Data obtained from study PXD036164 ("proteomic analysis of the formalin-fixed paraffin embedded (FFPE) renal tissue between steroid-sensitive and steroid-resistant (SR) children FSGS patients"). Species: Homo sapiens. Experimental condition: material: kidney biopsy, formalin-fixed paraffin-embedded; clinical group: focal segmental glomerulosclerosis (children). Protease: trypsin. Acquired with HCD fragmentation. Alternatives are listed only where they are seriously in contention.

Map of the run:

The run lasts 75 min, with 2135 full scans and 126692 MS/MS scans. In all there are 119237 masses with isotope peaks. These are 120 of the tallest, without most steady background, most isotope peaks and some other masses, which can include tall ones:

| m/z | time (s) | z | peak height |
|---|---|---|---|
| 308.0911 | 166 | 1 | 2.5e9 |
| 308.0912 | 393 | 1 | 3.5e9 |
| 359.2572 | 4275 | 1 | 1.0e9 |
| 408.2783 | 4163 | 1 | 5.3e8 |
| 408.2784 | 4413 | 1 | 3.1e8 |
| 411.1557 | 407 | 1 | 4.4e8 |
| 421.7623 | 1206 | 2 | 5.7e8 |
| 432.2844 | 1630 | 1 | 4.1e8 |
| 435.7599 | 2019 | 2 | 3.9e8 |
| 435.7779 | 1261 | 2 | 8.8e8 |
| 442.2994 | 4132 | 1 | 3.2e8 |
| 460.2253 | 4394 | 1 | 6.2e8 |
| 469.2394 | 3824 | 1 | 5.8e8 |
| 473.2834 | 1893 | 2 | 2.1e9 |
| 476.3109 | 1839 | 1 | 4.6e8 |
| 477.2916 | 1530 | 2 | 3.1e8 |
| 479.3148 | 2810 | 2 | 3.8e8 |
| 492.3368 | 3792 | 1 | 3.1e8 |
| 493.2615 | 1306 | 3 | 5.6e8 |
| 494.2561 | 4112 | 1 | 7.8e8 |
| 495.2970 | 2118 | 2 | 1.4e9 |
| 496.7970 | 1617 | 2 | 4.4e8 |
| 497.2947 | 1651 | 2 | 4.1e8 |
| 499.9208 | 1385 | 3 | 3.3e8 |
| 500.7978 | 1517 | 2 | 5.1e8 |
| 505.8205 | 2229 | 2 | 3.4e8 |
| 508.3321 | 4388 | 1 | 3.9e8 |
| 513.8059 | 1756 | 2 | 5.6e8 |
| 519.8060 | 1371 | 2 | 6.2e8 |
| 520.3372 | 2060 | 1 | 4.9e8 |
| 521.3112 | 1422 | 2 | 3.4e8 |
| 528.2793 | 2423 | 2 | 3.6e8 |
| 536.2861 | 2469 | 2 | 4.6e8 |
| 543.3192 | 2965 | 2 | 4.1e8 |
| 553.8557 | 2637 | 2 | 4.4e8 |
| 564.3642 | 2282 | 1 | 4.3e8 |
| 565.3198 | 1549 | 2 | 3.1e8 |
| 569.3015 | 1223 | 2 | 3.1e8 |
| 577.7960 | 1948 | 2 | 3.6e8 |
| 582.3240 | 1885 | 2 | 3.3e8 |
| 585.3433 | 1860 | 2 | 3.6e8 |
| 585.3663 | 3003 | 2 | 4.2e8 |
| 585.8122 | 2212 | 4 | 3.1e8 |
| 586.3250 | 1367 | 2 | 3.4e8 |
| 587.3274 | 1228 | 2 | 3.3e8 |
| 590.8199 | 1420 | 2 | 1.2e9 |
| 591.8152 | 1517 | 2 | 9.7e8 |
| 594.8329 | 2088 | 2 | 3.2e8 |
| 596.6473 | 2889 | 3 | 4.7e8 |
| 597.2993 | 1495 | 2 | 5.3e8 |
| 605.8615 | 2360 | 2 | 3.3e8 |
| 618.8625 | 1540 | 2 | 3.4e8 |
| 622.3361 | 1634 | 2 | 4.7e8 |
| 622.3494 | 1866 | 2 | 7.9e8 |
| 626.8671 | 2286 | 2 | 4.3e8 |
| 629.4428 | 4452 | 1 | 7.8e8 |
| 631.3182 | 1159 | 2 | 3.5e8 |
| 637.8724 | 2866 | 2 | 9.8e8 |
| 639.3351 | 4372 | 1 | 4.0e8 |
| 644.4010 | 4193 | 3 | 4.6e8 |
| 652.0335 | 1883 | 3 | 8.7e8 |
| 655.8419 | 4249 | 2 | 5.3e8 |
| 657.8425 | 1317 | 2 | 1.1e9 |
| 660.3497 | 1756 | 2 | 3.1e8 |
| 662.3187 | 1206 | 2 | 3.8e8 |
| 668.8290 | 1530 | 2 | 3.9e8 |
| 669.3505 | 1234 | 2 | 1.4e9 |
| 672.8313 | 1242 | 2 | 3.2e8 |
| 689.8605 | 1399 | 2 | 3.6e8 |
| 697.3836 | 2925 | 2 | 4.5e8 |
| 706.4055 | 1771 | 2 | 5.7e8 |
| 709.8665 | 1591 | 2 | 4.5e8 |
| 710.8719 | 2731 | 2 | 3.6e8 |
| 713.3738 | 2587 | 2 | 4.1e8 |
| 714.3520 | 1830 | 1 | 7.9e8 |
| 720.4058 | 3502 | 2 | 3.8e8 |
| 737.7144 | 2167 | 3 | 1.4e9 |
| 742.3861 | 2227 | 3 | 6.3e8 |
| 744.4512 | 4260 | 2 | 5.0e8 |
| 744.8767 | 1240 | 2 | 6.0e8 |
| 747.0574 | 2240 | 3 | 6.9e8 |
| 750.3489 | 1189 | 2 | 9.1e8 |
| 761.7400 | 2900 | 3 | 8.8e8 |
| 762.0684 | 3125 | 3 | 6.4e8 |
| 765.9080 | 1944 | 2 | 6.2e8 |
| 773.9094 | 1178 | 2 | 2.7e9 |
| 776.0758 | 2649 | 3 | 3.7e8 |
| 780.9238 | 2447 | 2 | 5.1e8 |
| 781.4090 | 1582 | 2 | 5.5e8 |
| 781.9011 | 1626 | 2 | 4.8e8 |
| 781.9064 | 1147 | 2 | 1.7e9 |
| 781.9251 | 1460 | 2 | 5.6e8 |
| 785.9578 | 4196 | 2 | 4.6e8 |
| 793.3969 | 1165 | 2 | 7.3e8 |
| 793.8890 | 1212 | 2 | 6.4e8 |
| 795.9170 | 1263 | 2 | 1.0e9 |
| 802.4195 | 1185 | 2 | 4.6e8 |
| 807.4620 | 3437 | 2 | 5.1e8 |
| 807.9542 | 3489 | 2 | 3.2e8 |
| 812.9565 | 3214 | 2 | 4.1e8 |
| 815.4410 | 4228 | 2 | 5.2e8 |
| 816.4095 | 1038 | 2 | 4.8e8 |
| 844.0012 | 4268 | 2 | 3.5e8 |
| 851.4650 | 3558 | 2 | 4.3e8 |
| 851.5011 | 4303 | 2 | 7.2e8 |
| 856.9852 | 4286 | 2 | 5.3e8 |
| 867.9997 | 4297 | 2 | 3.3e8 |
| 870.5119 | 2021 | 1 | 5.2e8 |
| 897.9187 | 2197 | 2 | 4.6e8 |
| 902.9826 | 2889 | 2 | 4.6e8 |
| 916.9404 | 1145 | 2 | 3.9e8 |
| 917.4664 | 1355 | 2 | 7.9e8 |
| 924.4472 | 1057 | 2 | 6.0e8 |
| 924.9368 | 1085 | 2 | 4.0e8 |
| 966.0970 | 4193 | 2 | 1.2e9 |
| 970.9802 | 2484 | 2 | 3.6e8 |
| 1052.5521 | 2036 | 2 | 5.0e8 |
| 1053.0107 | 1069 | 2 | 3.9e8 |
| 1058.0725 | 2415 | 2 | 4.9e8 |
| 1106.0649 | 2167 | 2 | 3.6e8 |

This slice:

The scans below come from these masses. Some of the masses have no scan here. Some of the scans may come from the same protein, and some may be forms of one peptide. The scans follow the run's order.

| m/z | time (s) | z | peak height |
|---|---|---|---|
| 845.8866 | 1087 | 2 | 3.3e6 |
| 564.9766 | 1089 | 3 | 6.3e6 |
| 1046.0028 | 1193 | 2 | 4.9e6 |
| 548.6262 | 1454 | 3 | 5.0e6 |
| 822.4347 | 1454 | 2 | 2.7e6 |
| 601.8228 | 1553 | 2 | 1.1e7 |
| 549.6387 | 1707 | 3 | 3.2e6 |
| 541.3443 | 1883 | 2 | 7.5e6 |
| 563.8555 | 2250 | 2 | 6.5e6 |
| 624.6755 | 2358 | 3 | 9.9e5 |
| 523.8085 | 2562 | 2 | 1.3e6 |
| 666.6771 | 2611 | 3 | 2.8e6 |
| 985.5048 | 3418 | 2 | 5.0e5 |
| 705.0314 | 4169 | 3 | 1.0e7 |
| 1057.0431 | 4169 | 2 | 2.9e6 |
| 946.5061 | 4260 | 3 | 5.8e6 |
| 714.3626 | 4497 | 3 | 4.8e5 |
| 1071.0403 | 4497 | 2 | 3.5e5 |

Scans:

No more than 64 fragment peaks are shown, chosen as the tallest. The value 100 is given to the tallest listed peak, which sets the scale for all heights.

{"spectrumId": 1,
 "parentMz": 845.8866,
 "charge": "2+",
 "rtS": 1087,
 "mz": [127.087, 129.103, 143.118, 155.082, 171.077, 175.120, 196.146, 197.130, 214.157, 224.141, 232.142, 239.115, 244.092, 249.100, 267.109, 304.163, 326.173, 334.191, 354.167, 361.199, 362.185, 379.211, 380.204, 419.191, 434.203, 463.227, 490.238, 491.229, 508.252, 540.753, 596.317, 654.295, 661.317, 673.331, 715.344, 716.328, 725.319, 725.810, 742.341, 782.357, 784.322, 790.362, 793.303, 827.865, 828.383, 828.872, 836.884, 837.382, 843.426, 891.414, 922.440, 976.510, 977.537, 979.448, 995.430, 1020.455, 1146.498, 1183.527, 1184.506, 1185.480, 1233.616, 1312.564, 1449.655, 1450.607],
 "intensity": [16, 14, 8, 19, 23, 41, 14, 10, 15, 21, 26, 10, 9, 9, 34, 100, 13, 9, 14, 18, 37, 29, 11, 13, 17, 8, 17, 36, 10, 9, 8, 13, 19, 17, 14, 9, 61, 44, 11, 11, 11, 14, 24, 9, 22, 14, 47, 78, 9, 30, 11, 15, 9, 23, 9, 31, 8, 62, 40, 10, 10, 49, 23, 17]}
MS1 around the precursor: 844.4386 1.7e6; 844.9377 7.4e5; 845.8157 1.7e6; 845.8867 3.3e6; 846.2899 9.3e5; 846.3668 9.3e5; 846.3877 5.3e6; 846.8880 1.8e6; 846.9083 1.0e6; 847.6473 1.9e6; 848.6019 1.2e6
Best match: QLHEYETELEDER, near certain, 99%
Protein: Myosin-11 (MYH11, P35749)
Peak labels: y1 = 175.120, a2 = 214.157, b2-18 = 224.141, int HE-28 = 239.115, int HE-18 = 249.100, int HE = 267.109, y2 = 304.163, b3-18 = 361.199, b3-17 = 362.185, b3 = 379.211, y3 = 419.191, b4-18 = 490.238, b4-17 = 491.229, b4 = 508.252, b5-17 = 654.295, y5 = 661.317, y11^2+ = 725.319, b6-18 = 782.357, y6 = 790.362, parent-18^2+ = 836.884, parent-17^2+ = 837.382, y7 = 891.414, y8 = 1020.455, y9 = 1183.527, y10 = 1312.564

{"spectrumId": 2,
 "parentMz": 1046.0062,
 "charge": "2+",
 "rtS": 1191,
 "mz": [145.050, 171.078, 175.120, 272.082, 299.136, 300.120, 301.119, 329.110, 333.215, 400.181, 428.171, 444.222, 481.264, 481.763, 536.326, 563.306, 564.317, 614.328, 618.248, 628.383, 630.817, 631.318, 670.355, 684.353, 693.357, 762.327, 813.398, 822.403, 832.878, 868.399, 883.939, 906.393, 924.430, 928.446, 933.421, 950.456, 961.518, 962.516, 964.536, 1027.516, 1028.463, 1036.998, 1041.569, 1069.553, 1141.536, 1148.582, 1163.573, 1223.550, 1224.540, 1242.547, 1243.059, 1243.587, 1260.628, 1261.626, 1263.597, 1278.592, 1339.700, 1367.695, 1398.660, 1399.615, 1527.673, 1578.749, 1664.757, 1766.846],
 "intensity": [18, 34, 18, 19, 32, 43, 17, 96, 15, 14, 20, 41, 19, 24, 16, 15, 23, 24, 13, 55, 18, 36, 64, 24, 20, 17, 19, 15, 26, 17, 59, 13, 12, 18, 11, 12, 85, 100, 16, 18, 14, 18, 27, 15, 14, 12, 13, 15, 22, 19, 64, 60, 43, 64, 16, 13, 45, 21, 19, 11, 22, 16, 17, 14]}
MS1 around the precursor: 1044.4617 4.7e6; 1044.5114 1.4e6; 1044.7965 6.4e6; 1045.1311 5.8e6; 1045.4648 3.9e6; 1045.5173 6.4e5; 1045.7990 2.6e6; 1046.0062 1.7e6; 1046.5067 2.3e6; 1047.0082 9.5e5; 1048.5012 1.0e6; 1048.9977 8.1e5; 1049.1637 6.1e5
Best match: LLEAHEEQNVDSYTESVK, near certain, 99%
Protein: Alpha-soluble NSF attachment protein (NAPA, P54920)
Peak labels: y3 = 333.215, y5 = 563.306, b5 = 564.317, b6 = 693.357, y7 = 813.398, b7 = 822.403, y14^2+ = 832.878, y15^2+ = 868.399, b8-17 = 933.421, b8 = 950.456, parent-18^2+ = 1036.998, y10 = 1141.536, b10 = 1163.573, b11 = 1278.592, y12 = 1398.660, y13 = 1527.673, y14 = 1664.757

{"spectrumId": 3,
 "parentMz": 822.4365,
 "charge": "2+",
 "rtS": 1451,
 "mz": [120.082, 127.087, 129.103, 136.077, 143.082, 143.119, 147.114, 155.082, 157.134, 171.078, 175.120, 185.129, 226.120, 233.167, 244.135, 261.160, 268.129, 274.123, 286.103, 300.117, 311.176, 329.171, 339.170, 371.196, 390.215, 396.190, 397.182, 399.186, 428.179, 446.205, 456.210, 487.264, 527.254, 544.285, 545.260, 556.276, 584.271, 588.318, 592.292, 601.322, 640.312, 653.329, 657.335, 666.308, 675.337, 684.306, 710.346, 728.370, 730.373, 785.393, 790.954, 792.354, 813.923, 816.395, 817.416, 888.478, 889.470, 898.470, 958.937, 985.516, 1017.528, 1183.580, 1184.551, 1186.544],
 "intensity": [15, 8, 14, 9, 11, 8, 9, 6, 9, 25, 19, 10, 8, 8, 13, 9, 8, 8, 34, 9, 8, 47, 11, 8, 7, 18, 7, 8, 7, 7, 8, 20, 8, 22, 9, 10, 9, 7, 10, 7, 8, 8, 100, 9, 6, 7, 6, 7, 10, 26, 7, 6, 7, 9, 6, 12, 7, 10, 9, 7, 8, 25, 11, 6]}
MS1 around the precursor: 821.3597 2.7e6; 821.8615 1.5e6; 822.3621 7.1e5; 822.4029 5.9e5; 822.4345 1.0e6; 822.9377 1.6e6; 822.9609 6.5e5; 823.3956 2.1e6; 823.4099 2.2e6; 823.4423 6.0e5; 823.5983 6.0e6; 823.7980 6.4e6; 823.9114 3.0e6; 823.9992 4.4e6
Best match: ALEEALEAK(me)EELER, long shot, 35%; something unlisted, likely, 65%
Protein: Myosin-11 (MYH11, P35749), if the peptide is right
Peak labels: a2 = 157.134, y1 = 175.120, b2 = 185.129, y10^2+ = 601.322, y11-17^2+ = 657.335, y5 = 675.337, y12^2+ = 730.373, parent-17^2+ = 813.923, y7 = 888.478, y8 = 1017.528

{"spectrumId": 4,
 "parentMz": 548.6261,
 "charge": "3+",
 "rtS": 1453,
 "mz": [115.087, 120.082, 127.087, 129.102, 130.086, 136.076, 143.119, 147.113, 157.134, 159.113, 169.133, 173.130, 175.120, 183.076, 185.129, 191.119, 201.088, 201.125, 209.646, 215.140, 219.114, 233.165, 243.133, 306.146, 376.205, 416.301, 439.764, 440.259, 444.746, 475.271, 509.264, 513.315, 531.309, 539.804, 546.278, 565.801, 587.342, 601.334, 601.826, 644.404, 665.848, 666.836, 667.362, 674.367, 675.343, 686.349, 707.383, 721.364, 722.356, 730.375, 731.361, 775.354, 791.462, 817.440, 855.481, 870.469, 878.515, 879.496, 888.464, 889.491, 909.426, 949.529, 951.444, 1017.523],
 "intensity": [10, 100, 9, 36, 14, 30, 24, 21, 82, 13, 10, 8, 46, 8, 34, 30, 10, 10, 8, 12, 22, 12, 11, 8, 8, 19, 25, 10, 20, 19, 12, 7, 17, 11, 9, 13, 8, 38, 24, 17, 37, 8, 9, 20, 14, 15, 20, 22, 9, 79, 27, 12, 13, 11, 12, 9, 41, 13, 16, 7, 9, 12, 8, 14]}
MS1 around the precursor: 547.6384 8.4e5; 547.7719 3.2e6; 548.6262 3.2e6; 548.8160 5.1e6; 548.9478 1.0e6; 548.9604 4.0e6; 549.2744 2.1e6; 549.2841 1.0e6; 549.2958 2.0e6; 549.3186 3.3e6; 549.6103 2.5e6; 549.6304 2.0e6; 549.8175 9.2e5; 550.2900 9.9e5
Best match: ALEEALEAK(me)EELER, very likely, 85%; something unlisted, long shot, 15%
Protein: Myosin-11 (MYH11, P35749)
Peak labels: a2 = 157.134, y1 = 175.120, b2 = 185.129, y7^2+ = 444.746, y8^2+ = 509.264, y4 = 546.278, y9^2+ = 565.801, y10^2+ = 601.334, y11^2+ = 665.848, y5 = 675.343, y12-18^2+ = 721.364, y12^2+ = 730.375, y6 = 817.440, y7-18 = 870.469, y7 = 888.464, y8 = 1017.523

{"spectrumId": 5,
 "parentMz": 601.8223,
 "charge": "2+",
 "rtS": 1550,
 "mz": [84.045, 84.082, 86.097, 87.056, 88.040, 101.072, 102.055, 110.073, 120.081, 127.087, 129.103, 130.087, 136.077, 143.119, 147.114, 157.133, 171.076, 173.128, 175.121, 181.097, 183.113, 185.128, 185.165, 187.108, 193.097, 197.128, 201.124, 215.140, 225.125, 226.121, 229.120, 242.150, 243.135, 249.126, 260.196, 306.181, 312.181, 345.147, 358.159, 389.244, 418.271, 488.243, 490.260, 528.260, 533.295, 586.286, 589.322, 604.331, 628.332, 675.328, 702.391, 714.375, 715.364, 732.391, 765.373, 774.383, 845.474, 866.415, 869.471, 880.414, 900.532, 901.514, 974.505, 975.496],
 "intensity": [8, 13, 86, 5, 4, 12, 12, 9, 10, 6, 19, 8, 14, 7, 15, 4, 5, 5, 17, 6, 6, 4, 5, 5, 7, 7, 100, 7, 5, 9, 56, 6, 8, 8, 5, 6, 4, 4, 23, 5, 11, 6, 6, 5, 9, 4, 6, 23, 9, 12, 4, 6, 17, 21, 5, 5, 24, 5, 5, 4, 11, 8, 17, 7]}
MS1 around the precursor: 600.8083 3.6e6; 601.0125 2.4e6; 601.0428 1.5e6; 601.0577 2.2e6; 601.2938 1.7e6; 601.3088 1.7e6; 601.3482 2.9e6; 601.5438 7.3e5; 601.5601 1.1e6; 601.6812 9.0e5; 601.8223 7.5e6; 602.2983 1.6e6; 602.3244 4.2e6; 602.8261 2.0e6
Best match: DLELQADSAIK, near certain, 99%
Protein: Myosin-11 (MYH11, P35749)
Peak labels: imm(E-18) = 84.045, imm(K-17) = 84.082, imm(L/I) = 86.097, a1 = 88.040, imm(Q) = 101.072, imm(E) = 102.055, y1-18 = 129.103, y1-17 = 130.087, y1 = 147.114, int AI-28 = 157.133, int AI = 185.128, a2 = 201.124, int LE-28 = 215.140, int LE-18 = 225.125, b2 = 229.120, int LQ = 242.150, int LE = 243.135, y2 = 260.196, b3 = 358.159, y4 = 418.271, y5 = 533.295, y6 = 604.331, y7-18 = 714.375, y7-17 = 715.364, y7 = 732.391, y8 = 845.474, y9 = 974.505

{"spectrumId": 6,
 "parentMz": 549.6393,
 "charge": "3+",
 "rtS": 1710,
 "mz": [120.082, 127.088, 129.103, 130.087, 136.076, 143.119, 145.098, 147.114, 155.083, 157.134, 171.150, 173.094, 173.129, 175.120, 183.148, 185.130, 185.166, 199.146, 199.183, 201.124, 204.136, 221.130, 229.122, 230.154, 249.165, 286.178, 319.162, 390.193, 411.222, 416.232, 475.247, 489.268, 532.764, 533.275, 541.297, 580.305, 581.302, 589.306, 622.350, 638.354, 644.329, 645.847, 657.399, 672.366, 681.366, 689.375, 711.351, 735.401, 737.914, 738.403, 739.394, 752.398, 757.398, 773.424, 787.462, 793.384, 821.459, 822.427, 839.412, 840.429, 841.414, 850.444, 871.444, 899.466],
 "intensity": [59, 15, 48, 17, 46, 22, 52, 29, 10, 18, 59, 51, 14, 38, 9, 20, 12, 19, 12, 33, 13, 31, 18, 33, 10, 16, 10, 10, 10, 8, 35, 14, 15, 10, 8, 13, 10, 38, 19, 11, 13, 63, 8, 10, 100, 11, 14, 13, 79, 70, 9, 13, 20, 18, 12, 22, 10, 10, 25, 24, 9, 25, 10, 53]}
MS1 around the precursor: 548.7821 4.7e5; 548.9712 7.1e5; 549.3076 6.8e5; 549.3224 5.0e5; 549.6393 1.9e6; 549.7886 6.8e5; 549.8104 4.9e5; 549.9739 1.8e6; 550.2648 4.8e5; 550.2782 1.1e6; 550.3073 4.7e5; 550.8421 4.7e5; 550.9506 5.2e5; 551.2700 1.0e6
Best match: TALALLDRPSEYAAR, near certain, 99%
Protein: Annexin A13 (ANXA13, P27216)
Peak labels: imm(Y) = 136.076, a2 = 145.098, b2-18 = 155.083, b2 = 173.094, y1 = 175.120, b3 = 286.178, y8^2+ = 475.247, y9^2+ = 532.764, y10-18^2+ = 580.305, y10^2+ = 589.306, y11^2+ = 645.847, y12-18^2+ = 672.366, y12^2+ = 681.366, y13^2+ = 737.914, y14^2+ = 773.424, y7 = 793.384

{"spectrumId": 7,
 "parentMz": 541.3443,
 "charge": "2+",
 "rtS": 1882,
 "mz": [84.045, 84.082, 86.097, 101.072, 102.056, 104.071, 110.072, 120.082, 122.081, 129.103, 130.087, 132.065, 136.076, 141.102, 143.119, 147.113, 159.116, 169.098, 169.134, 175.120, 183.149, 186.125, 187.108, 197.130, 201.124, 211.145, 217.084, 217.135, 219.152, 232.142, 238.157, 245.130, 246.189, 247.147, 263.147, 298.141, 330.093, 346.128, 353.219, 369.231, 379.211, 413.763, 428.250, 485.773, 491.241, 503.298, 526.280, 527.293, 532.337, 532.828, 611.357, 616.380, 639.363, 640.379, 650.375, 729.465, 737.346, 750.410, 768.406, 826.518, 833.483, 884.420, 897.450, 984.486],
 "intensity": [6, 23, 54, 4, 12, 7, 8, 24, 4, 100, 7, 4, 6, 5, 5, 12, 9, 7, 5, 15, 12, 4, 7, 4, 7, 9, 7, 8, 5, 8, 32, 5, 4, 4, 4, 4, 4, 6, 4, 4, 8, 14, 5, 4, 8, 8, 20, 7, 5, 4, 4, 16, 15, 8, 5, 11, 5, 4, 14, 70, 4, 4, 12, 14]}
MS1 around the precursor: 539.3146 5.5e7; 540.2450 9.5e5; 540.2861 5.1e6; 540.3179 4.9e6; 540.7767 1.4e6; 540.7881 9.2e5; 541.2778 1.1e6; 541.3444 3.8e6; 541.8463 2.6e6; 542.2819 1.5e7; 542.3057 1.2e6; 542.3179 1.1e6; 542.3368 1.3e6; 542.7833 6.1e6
Best match: (fo)-VKPLLQVTR, toss-up, 50%; VK(fo)PLLQVTR, long shot, 35%; something unlisted, long shot, 15%
These differ only in where the modification sits.
Protein: Myosin-11 (MYH11, P35749) (or a close relative)
Peak labels for the first candidate: imm(Q-17) = 84.045, imm(K-17) = 84.082, imm(L/I) = 86.097, imm(Q) = 101.072, y1 = 175.120, b2-18 = 238.157, b3 = 353.219, y7^2+ = 413.763, y4 = 503.298, parent-18^2+ = 532.337, parent-17^2+ = 532.828, y5 = 616.380, y6 = 729.465, y7 = 826.518

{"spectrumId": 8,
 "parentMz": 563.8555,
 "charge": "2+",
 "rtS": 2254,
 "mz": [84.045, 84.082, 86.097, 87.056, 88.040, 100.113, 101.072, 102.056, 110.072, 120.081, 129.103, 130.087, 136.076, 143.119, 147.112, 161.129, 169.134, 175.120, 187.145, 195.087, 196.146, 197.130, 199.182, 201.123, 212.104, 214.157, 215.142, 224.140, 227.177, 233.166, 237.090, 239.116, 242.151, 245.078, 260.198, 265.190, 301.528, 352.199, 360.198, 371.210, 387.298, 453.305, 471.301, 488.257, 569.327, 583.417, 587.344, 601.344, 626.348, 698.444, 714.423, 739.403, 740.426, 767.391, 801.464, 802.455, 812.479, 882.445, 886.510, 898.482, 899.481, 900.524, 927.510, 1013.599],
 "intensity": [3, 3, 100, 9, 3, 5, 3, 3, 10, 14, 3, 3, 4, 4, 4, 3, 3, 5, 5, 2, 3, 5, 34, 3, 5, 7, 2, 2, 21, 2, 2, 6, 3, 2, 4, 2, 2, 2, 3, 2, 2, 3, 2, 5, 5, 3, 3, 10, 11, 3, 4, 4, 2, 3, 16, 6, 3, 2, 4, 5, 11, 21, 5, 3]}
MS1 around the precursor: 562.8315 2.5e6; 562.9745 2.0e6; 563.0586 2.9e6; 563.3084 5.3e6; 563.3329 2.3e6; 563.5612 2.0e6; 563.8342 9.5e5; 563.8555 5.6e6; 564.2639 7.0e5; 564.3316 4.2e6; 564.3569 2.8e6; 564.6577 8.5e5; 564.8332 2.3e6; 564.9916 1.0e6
Best match: ILVSLLQANR, near certain, 99%
Protein: Annexin A13 (ANXA13, P27216)
Peak labels: imm(Q-17) = 84.045, imm(L/I) = 86.097, imm(N) = 87.056, imm(Q) = 101.072, y1 = 175.120, a2 = 199.182, int SL = 201.123, int LQ-28 = 214.157, b2 = 227.177, int LQ = 242.151, y3 = 360.198, y4 = 488.257, y5 = 601.344, y6 = 714.423, y7 = 801.464, y8 = 900.524, y9 = 1013.599

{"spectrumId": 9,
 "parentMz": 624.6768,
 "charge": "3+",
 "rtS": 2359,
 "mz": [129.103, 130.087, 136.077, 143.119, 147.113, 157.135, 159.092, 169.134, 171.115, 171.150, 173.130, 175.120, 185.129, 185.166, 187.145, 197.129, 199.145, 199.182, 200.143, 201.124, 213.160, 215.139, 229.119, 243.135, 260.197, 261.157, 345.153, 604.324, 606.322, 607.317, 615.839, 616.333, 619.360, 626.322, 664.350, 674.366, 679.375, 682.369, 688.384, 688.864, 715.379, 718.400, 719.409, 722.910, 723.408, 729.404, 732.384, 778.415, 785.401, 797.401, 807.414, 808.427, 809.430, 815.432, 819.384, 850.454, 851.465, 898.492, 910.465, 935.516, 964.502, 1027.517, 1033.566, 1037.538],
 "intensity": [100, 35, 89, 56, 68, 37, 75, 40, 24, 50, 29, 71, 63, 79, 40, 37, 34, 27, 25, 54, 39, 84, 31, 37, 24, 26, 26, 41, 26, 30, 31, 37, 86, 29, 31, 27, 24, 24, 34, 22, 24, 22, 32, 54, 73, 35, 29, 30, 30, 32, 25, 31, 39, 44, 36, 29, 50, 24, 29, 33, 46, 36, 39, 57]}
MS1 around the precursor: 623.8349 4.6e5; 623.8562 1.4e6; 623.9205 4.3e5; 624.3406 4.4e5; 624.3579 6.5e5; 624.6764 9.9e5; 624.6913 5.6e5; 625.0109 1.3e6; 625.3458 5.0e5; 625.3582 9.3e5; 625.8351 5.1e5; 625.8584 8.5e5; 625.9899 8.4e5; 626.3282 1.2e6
Compared with scan 5, the neutral mass is about 669.38 Da heavier. Recurring here: scan 5's y1, y2, y6 and y7. Shifted by that mass: that scan's b2 to 898.492 (b8 here), b3 to 1027.517 (b9 here).
Best match: LEGDLK(me)DLELQADSAIK, toss-up, 60%; LEGDLKD(me)LELQADSAIK, long shot, 20%; LEGD(me)LKDLELQADSAIK, long shot, 5%; something unlisted, long shot, 15%
These differ only in where the modification sits.
Protein: Myosin-11 (MYH11, P35749)
Peak labels for the first candidate: y1-18 = 129.103, y1-17 = 130.087, y1 = 147.113, y4-17^2+ = 201.124, a2 = 215.139, b2 = 243.135, y2 = 260.197, y6 = 604.324, b11-17^2+ = 626.322, y12-17^2+ = 664.350, y13^2+ = 729.404, y7 = 732.384, y14-17^2+ = 778.415, b7 = 785.401, y15^2+ = 815.432, b8 = 898.492, b9 = 1027.517

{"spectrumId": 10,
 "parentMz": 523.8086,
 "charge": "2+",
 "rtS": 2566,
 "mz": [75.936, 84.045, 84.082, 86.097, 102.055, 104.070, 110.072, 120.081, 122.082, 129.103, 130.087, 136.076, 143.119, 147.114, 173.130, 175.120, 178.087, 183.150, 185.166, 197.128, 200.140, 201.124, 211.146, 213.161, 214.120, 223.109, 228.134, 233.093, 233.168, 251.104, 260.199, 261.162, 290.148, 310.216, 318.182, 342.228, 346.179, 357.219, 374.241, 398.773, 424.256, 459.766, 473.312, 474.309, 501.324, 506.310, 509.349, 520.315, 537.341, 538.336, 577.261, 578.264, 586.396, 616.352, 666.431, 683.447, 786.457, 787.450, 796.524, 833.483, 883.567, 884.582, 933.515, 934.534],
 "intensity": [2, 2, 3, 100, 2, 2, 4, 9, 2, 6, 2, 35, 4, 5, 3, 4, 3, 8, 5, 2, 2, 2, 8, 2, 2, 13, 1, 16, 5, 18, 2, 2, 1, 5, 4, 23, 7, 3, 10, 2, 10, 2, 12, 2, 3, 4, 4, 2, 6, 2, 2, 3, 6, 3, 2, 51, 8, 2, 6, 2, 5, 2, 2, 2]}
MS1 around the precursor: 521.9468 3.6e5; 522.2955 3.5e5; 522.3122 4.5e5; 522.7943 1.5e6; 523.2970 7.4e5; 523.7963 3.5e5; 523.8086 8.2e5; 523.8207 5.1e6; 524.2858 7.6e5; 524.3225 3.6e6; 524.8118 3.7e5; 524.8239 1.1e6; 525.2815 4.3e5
Best match: IFGLDIK(fo)GR, toss-up, 50%; something unlisted, toss-up, 50%
Protein: Mitochondrial amidoxime reducing component 2 (MTARC2, Q969Z3), if the peptide is right
Peak labels: imm(L/I) = 86.097, imm(F) = 120.081, y1 = 175.120, a2 = 233.168, b2 = 261.162, b3 = 318.182, y4 = 501.324, y5 = 616.352, y7 = 786.457, y8 = 933.515

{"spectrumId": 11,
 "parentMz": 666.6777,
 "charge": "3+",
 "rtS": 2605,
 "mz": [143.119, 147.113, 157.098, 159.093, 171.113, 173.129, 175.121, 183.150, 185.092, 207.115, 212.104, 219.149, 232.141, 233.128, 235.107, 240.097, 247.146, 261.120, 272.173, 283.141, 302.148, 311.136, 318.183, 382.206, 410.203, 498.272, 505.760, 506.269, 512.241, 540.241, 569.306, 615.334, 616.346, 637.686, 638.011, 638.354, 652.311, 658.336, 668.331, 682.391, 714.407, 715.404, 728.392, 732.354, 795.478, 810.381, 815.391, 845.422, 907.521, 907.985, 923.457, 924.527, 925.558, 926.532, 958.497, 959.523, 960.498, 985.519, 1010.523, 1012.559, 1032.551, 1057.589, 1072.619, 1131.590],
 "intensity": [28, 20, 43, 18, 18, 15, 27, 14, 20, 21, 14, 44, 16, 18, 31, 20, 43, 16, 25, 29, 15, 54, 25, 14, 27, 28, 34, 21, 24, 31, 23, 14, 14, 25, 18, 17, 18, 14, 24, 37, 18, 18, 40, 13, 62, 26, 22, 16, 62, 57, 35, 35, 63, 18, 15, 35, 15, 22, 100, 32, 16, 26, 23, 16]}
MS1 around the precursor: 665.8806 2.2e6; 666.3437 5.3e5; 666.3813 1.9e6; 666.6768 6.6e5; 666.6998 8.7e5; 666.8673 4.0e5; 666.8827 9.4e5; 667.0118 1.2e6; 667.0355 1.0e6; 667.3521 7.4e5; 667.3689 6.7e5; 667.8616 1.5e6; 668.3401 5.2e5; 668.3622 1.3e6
Best match: FVAVGDWGGVPNAPFHTAR, very likely, 90%
Protein: Tartrate-resistant acid phosphatase type 5 (ACP5, P13686)
Peak labels: imm(W) = 159.093, y1 = 175.121, a2 = 219.149, b2 = 247.146, b3 = 318.183, y9^2+ = 505.760, y6 = 728.392, y9 = 1010.523

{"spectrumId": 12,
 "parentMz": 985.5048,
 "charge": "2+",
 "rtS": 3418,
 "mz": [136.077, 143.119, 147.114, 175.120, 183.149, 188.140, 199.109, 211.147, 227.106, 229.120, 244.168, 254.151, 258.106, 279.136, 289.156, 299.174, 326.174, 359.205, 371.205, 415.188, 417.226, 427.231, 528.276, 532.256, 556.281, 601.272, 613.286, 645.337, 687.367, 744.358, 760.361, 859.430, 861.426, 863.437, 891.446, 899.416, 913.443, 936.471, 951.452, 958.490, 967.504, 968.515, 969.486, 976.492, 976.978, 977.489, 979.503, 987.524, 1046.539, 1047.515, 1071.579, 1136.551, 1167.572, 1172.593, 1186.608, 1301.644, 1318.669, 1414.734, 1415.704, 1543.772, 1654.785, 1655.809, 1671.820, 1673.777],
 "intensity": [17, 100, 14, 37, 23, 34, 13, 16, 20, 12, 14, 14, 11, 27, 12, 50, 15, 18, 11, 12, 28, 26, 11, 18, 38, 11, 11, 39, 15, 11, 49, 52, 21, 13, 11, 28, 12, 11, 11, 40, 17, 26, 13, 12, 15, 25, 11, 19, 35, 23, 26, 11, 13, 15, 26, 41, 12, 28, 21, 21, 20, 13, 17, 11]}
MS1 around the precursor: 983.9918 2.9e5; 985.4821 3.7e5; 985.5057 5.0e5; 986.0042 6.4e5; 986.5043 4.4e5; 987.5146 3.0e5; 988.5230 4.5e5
Best match: (cam)-LQQELDDLVVDLDNQR, likely, 70%; something unlisted, long shot, 30%
Protein: Myosin-11 (MYH11, P35749), if the peptide is right
Peak labels: a1 = 143.119, y1 = 175.120, int LD = 229.120, b2 = 299.174, y3 = 417.226, b3 = 427.231, y4 = 532.256, b4 = 556.281, y5 = 645.337, y6 = 760.361, y7 = 859.430, y15-18^2+ = 891.446, b7 = 899.416, y8 = 958.490, parent-18^2+ = 976.492, parent-17^2+ = 976.978, parent-17^2+ isotope = 977.489, y9 = 1071.579, y10 = 1186.608, y11 = 1301.644, y12 = 1414.734, y13 = 1543.772, y14-17 = 1654.785, y14 = 1671.820

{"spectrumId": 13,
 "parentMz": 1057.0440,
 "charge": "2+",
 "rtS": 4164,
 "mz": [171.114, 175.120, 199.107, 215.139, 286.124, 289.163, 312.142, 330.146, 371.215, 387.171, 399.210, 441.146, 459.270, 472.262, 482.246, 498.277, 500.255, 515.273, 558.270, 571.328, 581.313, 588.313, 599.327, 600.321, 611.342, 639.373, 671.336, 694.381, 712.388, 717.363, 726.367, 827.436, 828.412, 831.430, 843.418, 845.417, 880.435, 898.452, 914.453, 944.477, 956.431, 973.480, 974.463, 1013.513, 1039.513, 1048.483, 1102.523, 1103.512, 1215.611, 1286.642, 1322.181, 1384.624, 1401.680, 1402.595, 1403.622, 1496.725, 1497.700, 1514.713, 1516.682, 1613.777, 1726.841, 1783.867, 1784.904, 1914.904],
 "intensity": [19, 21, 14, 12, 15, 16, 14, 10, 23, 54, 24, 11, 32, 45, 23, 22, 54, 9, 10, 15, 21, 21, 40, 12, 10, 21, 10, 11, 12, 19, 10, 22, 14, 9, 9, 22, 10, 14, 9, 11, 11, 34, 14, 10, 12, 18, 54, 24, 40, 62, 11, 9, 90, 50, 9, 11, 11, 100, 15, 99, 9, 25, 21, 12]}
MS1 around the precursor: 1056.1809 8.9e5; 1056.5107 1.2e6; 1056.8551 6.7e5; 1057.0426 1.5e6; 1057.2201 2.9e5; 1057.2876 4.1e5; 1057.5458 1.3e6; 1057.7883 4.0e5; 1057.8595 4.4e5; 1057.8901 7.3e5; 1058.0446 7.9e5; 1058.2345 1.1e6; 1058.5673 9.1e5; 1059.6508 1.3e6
Best match: TPMGIVLDALEQQEEGINR, near certain, 99%
Protein: PRA1 family protein 3 (ARL6IP5, O75915)
Peak labels: a2 = 171.114, y1 = 175.120, b2 = 199.107, int PMG = 286.124, y2 = 289.163, b3-18 = 312.142, b3 = 330.146, b4 = 387.171, int PMGI = 399.210, y4 = 459.270, a5 = 472.262, b5-18 = 482.246, int PMGIV = 498.277, b5 = 500.255, a6 = 571.328, b6-18 = 581.313, y5 = 588.313, b6 = 599.327, y6 = 717.363, b8 = 827.436, y7 = 845.417, y8-17 = 956.431, y8 = 973.480, y9 = 1102.523, y10 = 1215.611, y11 = 1286.642, y12-17 = 1384.624, y12 = 1401.680, y13-18 = 1496.725, y13-17 = 1497.700

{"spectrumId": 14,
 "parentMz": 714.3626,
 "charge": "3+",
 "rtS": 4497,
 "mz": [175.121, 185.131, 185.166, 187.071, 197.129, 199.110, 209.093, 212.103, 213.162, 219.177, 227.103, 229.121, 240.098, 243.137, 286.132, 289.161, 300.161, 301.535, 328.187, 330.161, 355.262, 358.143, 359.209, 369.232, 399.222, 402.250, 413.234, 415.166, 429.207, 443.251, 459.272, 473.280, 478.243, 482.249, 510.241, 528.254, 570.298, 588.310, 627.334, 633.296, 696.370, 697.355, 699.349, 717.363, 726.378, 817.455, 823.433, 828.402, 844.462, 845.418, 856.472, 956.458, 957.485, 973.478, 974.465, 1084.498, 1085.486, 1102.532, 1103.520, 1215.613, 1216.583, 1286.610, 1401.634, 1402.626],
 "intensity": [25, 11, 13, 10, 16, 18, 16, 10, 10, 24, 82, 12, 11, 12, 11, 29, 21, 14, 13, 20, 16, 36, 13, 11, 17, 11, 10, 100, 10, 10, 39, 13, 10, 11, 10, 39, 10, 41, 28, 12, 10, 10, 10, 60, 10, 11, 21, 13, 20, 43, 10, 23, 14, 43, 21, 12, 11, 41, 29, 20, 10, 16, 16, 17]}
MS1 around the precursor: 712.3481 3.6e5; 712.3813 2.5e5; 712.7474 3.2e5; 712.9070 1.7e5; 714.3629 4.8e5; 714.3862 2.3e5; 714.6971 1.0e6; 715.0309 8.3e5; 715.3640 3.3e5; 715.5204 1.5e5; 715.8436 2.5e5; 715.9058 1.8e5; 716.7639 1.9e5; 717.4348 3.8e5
Against scan 13, the neutral mass is about 27.99 Da heavier. Shared peaks include that scan's y2, y4, y5, y6, y7, y8, y9 and y10. Moved by the same mass: scan 13's b2 to 227.103, b3 to 358.143, b4 to 415.166, b5 to 528.254, b6 to 627.334.
Best match: (fo)-TPMGIVLDALEQQEEGINR, very likely, 90%
Protein: PRA1 family protein 3 (ARL6IP5, O75915)
Peak labels: y1 = 175.121, int AL = 185.131, int IV-28 = 185.166, int DA = 187.071, a2 = 199.110, b2-18 = 209.093, int IV = 213.162, b2 = 227.103, int LD = 229.121, int LE = 243.137, y2 = 289.161, int VLD = 328.187, b3 = 358.143, y3 = 402.250, b4 = 415.166, y4 = 459.272, y8-18^2+ = 478.243, b5-18 = 510.241, b5 = 528.254, y5-18 = 570.298, y5 = 588.310, b6 = 627.334, y6-18 = 699.349, y6 = 717.363, y7-17 = 828.402, y7 = 845.418, y8-17 = 956.458, y8 = 973.478, y9-18 = 1084.498, y9-17 = 1085.486, y9 = 1102.532, y10 = 1215.613, y11 = 1286.610, y12 = 1401.634, y12 isotope = 1402.626

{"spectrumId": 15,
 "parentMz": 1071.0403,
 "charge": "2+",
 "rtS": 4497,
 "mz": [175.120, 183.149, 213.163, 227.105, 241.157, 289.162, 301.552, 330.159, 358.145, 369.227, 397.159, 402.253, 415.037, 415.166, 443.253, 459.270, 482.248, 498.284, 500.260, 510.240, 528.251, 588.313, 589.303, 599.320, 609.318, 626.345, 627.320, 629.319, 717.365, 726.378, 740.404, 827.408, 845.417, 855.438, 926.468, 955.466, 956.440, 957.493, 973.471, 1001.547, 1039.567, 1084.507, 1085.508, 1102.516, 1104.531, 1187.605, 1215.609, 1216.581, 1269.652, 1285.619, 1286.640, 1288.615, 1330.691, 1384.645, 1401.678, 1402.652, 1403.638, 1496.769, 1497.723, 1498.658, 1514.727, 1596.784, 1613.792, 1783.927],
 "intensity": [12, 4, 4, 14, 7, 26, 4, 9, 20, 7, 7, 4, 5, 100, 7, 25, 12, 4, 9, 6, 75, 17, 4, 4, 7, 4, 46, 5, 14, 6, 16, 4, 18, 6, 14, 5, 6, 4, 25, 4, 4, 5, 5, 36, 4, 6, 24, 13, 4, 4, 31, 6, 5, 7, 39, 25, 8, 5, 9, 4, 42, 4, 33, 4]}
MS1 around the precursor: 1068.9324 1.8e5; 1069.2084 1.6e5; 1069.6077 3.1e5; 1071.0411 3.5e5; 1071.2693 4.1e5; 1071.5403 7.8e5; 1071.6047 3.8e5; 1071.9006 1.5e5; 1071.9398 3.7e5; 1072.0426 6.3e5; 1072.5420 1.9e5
The same neutral mass as scan 14, at another charge and at about the same time. Recurring here: scan 14's y3, y4, y5, y6, y7, y8, y9 and y10.
Best match: (fo)-TPMGIVLDALEQQEEGINR, very likely, 85%; something unlisted, long shot, 15%
Protein: PRA1 family protein 3 (ARL6IP5, O75915)
Peak labels: y1 = 175.120, int IV = 213.163, b2 = 227.105, y2 = 289.162, b3 = 358.145, b4-18 = 397.159, y3 = 402.253, b4 = 415.166, y4 = 459.270, a5 = 500.260, b5-18 = 510.240, b5 = 528.251, y5 = 588.313, b6-18 = 609.318, b6 = 627.320, y6 = 717.365, b7 = 740.404, y7-18 = 827.408, y7 = 845.417, b8 = 855.438, b9 = 926.468, y8-18 = 955.466, y8-17 = 956.440, y8 = 973.471, b10 = 1039.567, y9-18 = 1084.507, y9-18 isotope = 1085.508, y9 = 1102.516, y10 = 1215.609, y11 = 1286.640, y12-17 = 1384.645, y12 = 1401.678, y13-17 = 1497.723, y14-17 = 1596.784, y16 = 1783.927

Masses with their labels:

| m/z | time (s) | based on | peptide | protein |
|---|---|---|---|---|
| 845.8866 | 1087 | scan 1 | QLHEYETELEDER | MYH11 |
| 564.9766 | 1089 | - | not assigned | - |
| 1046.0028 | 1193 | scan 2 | LLEAHEEQNVDSYTESVK | NAPA |
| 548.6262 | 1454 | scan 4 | ALEEALEAK(me)EELER | MYH11 |
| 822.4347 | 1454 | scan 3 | ALEEALEAK(me)EELER (only a guess) | MYH11, if the peptide is right |
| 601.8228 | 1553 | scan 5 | DLELQADSAIK | MYH11 |
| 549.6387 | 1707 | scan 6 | TALALLDRPSEYAAR | ANXA13 |
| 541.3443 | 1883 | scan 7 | (fo)-VKPLLQVTR (site uncertain) | MYH11 (or a close relative) |
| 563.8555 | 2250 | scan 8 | ILVSLLQANR | ANXA13 |
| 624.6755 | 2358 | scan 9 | LEGDLK(me)DLELQADSAIK (site uncertain) | MYH11 |
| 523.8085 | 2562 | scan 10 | IFGLDIK(fo)GR (only a guess) | MTARC2, if the peptide is right |
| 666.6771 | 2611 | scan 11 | FVAVGDWGGVPNAPFHTAR | ACP5 |
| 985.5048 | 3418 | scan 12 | (cam)-LQQELDDLVVDLDNQR (uncertain) | MYH11, if the peptide is right |
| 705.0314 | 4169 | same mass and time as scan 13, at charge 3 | TPMGIVLDALEQQEEGINR | ARL6IP5 |
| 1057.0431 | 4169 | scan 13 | TPMGIVLDALEQQEEGINR | ARL6IP5 |
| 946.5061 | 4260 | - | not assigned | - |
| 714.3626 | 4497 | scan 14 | (fo)-TPMGIVLDALEQQEEGINR | ARL6IP5 |
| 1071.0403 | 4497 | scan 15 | (fo)-TPMGIVLDALEQQEEGINR | ARL6IP5 |

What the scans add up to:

- Scans 1, 4, 5, 7 and 9: 5 peptides of Myosin-11 (MYH11, P35749). These scans cover residues 841-849, 1491-1504, 1597-1609 and 1622-1638 of its 1972 residues. 1 of the peptides could also come from a close relative. Scans 3 and 12 may belong here too.
- Scans 6 and 8: 2 peptides of Annexin A13 (ANXA13, P27216). These scans cover residues 79-93 and 151-160 of its 316 residues.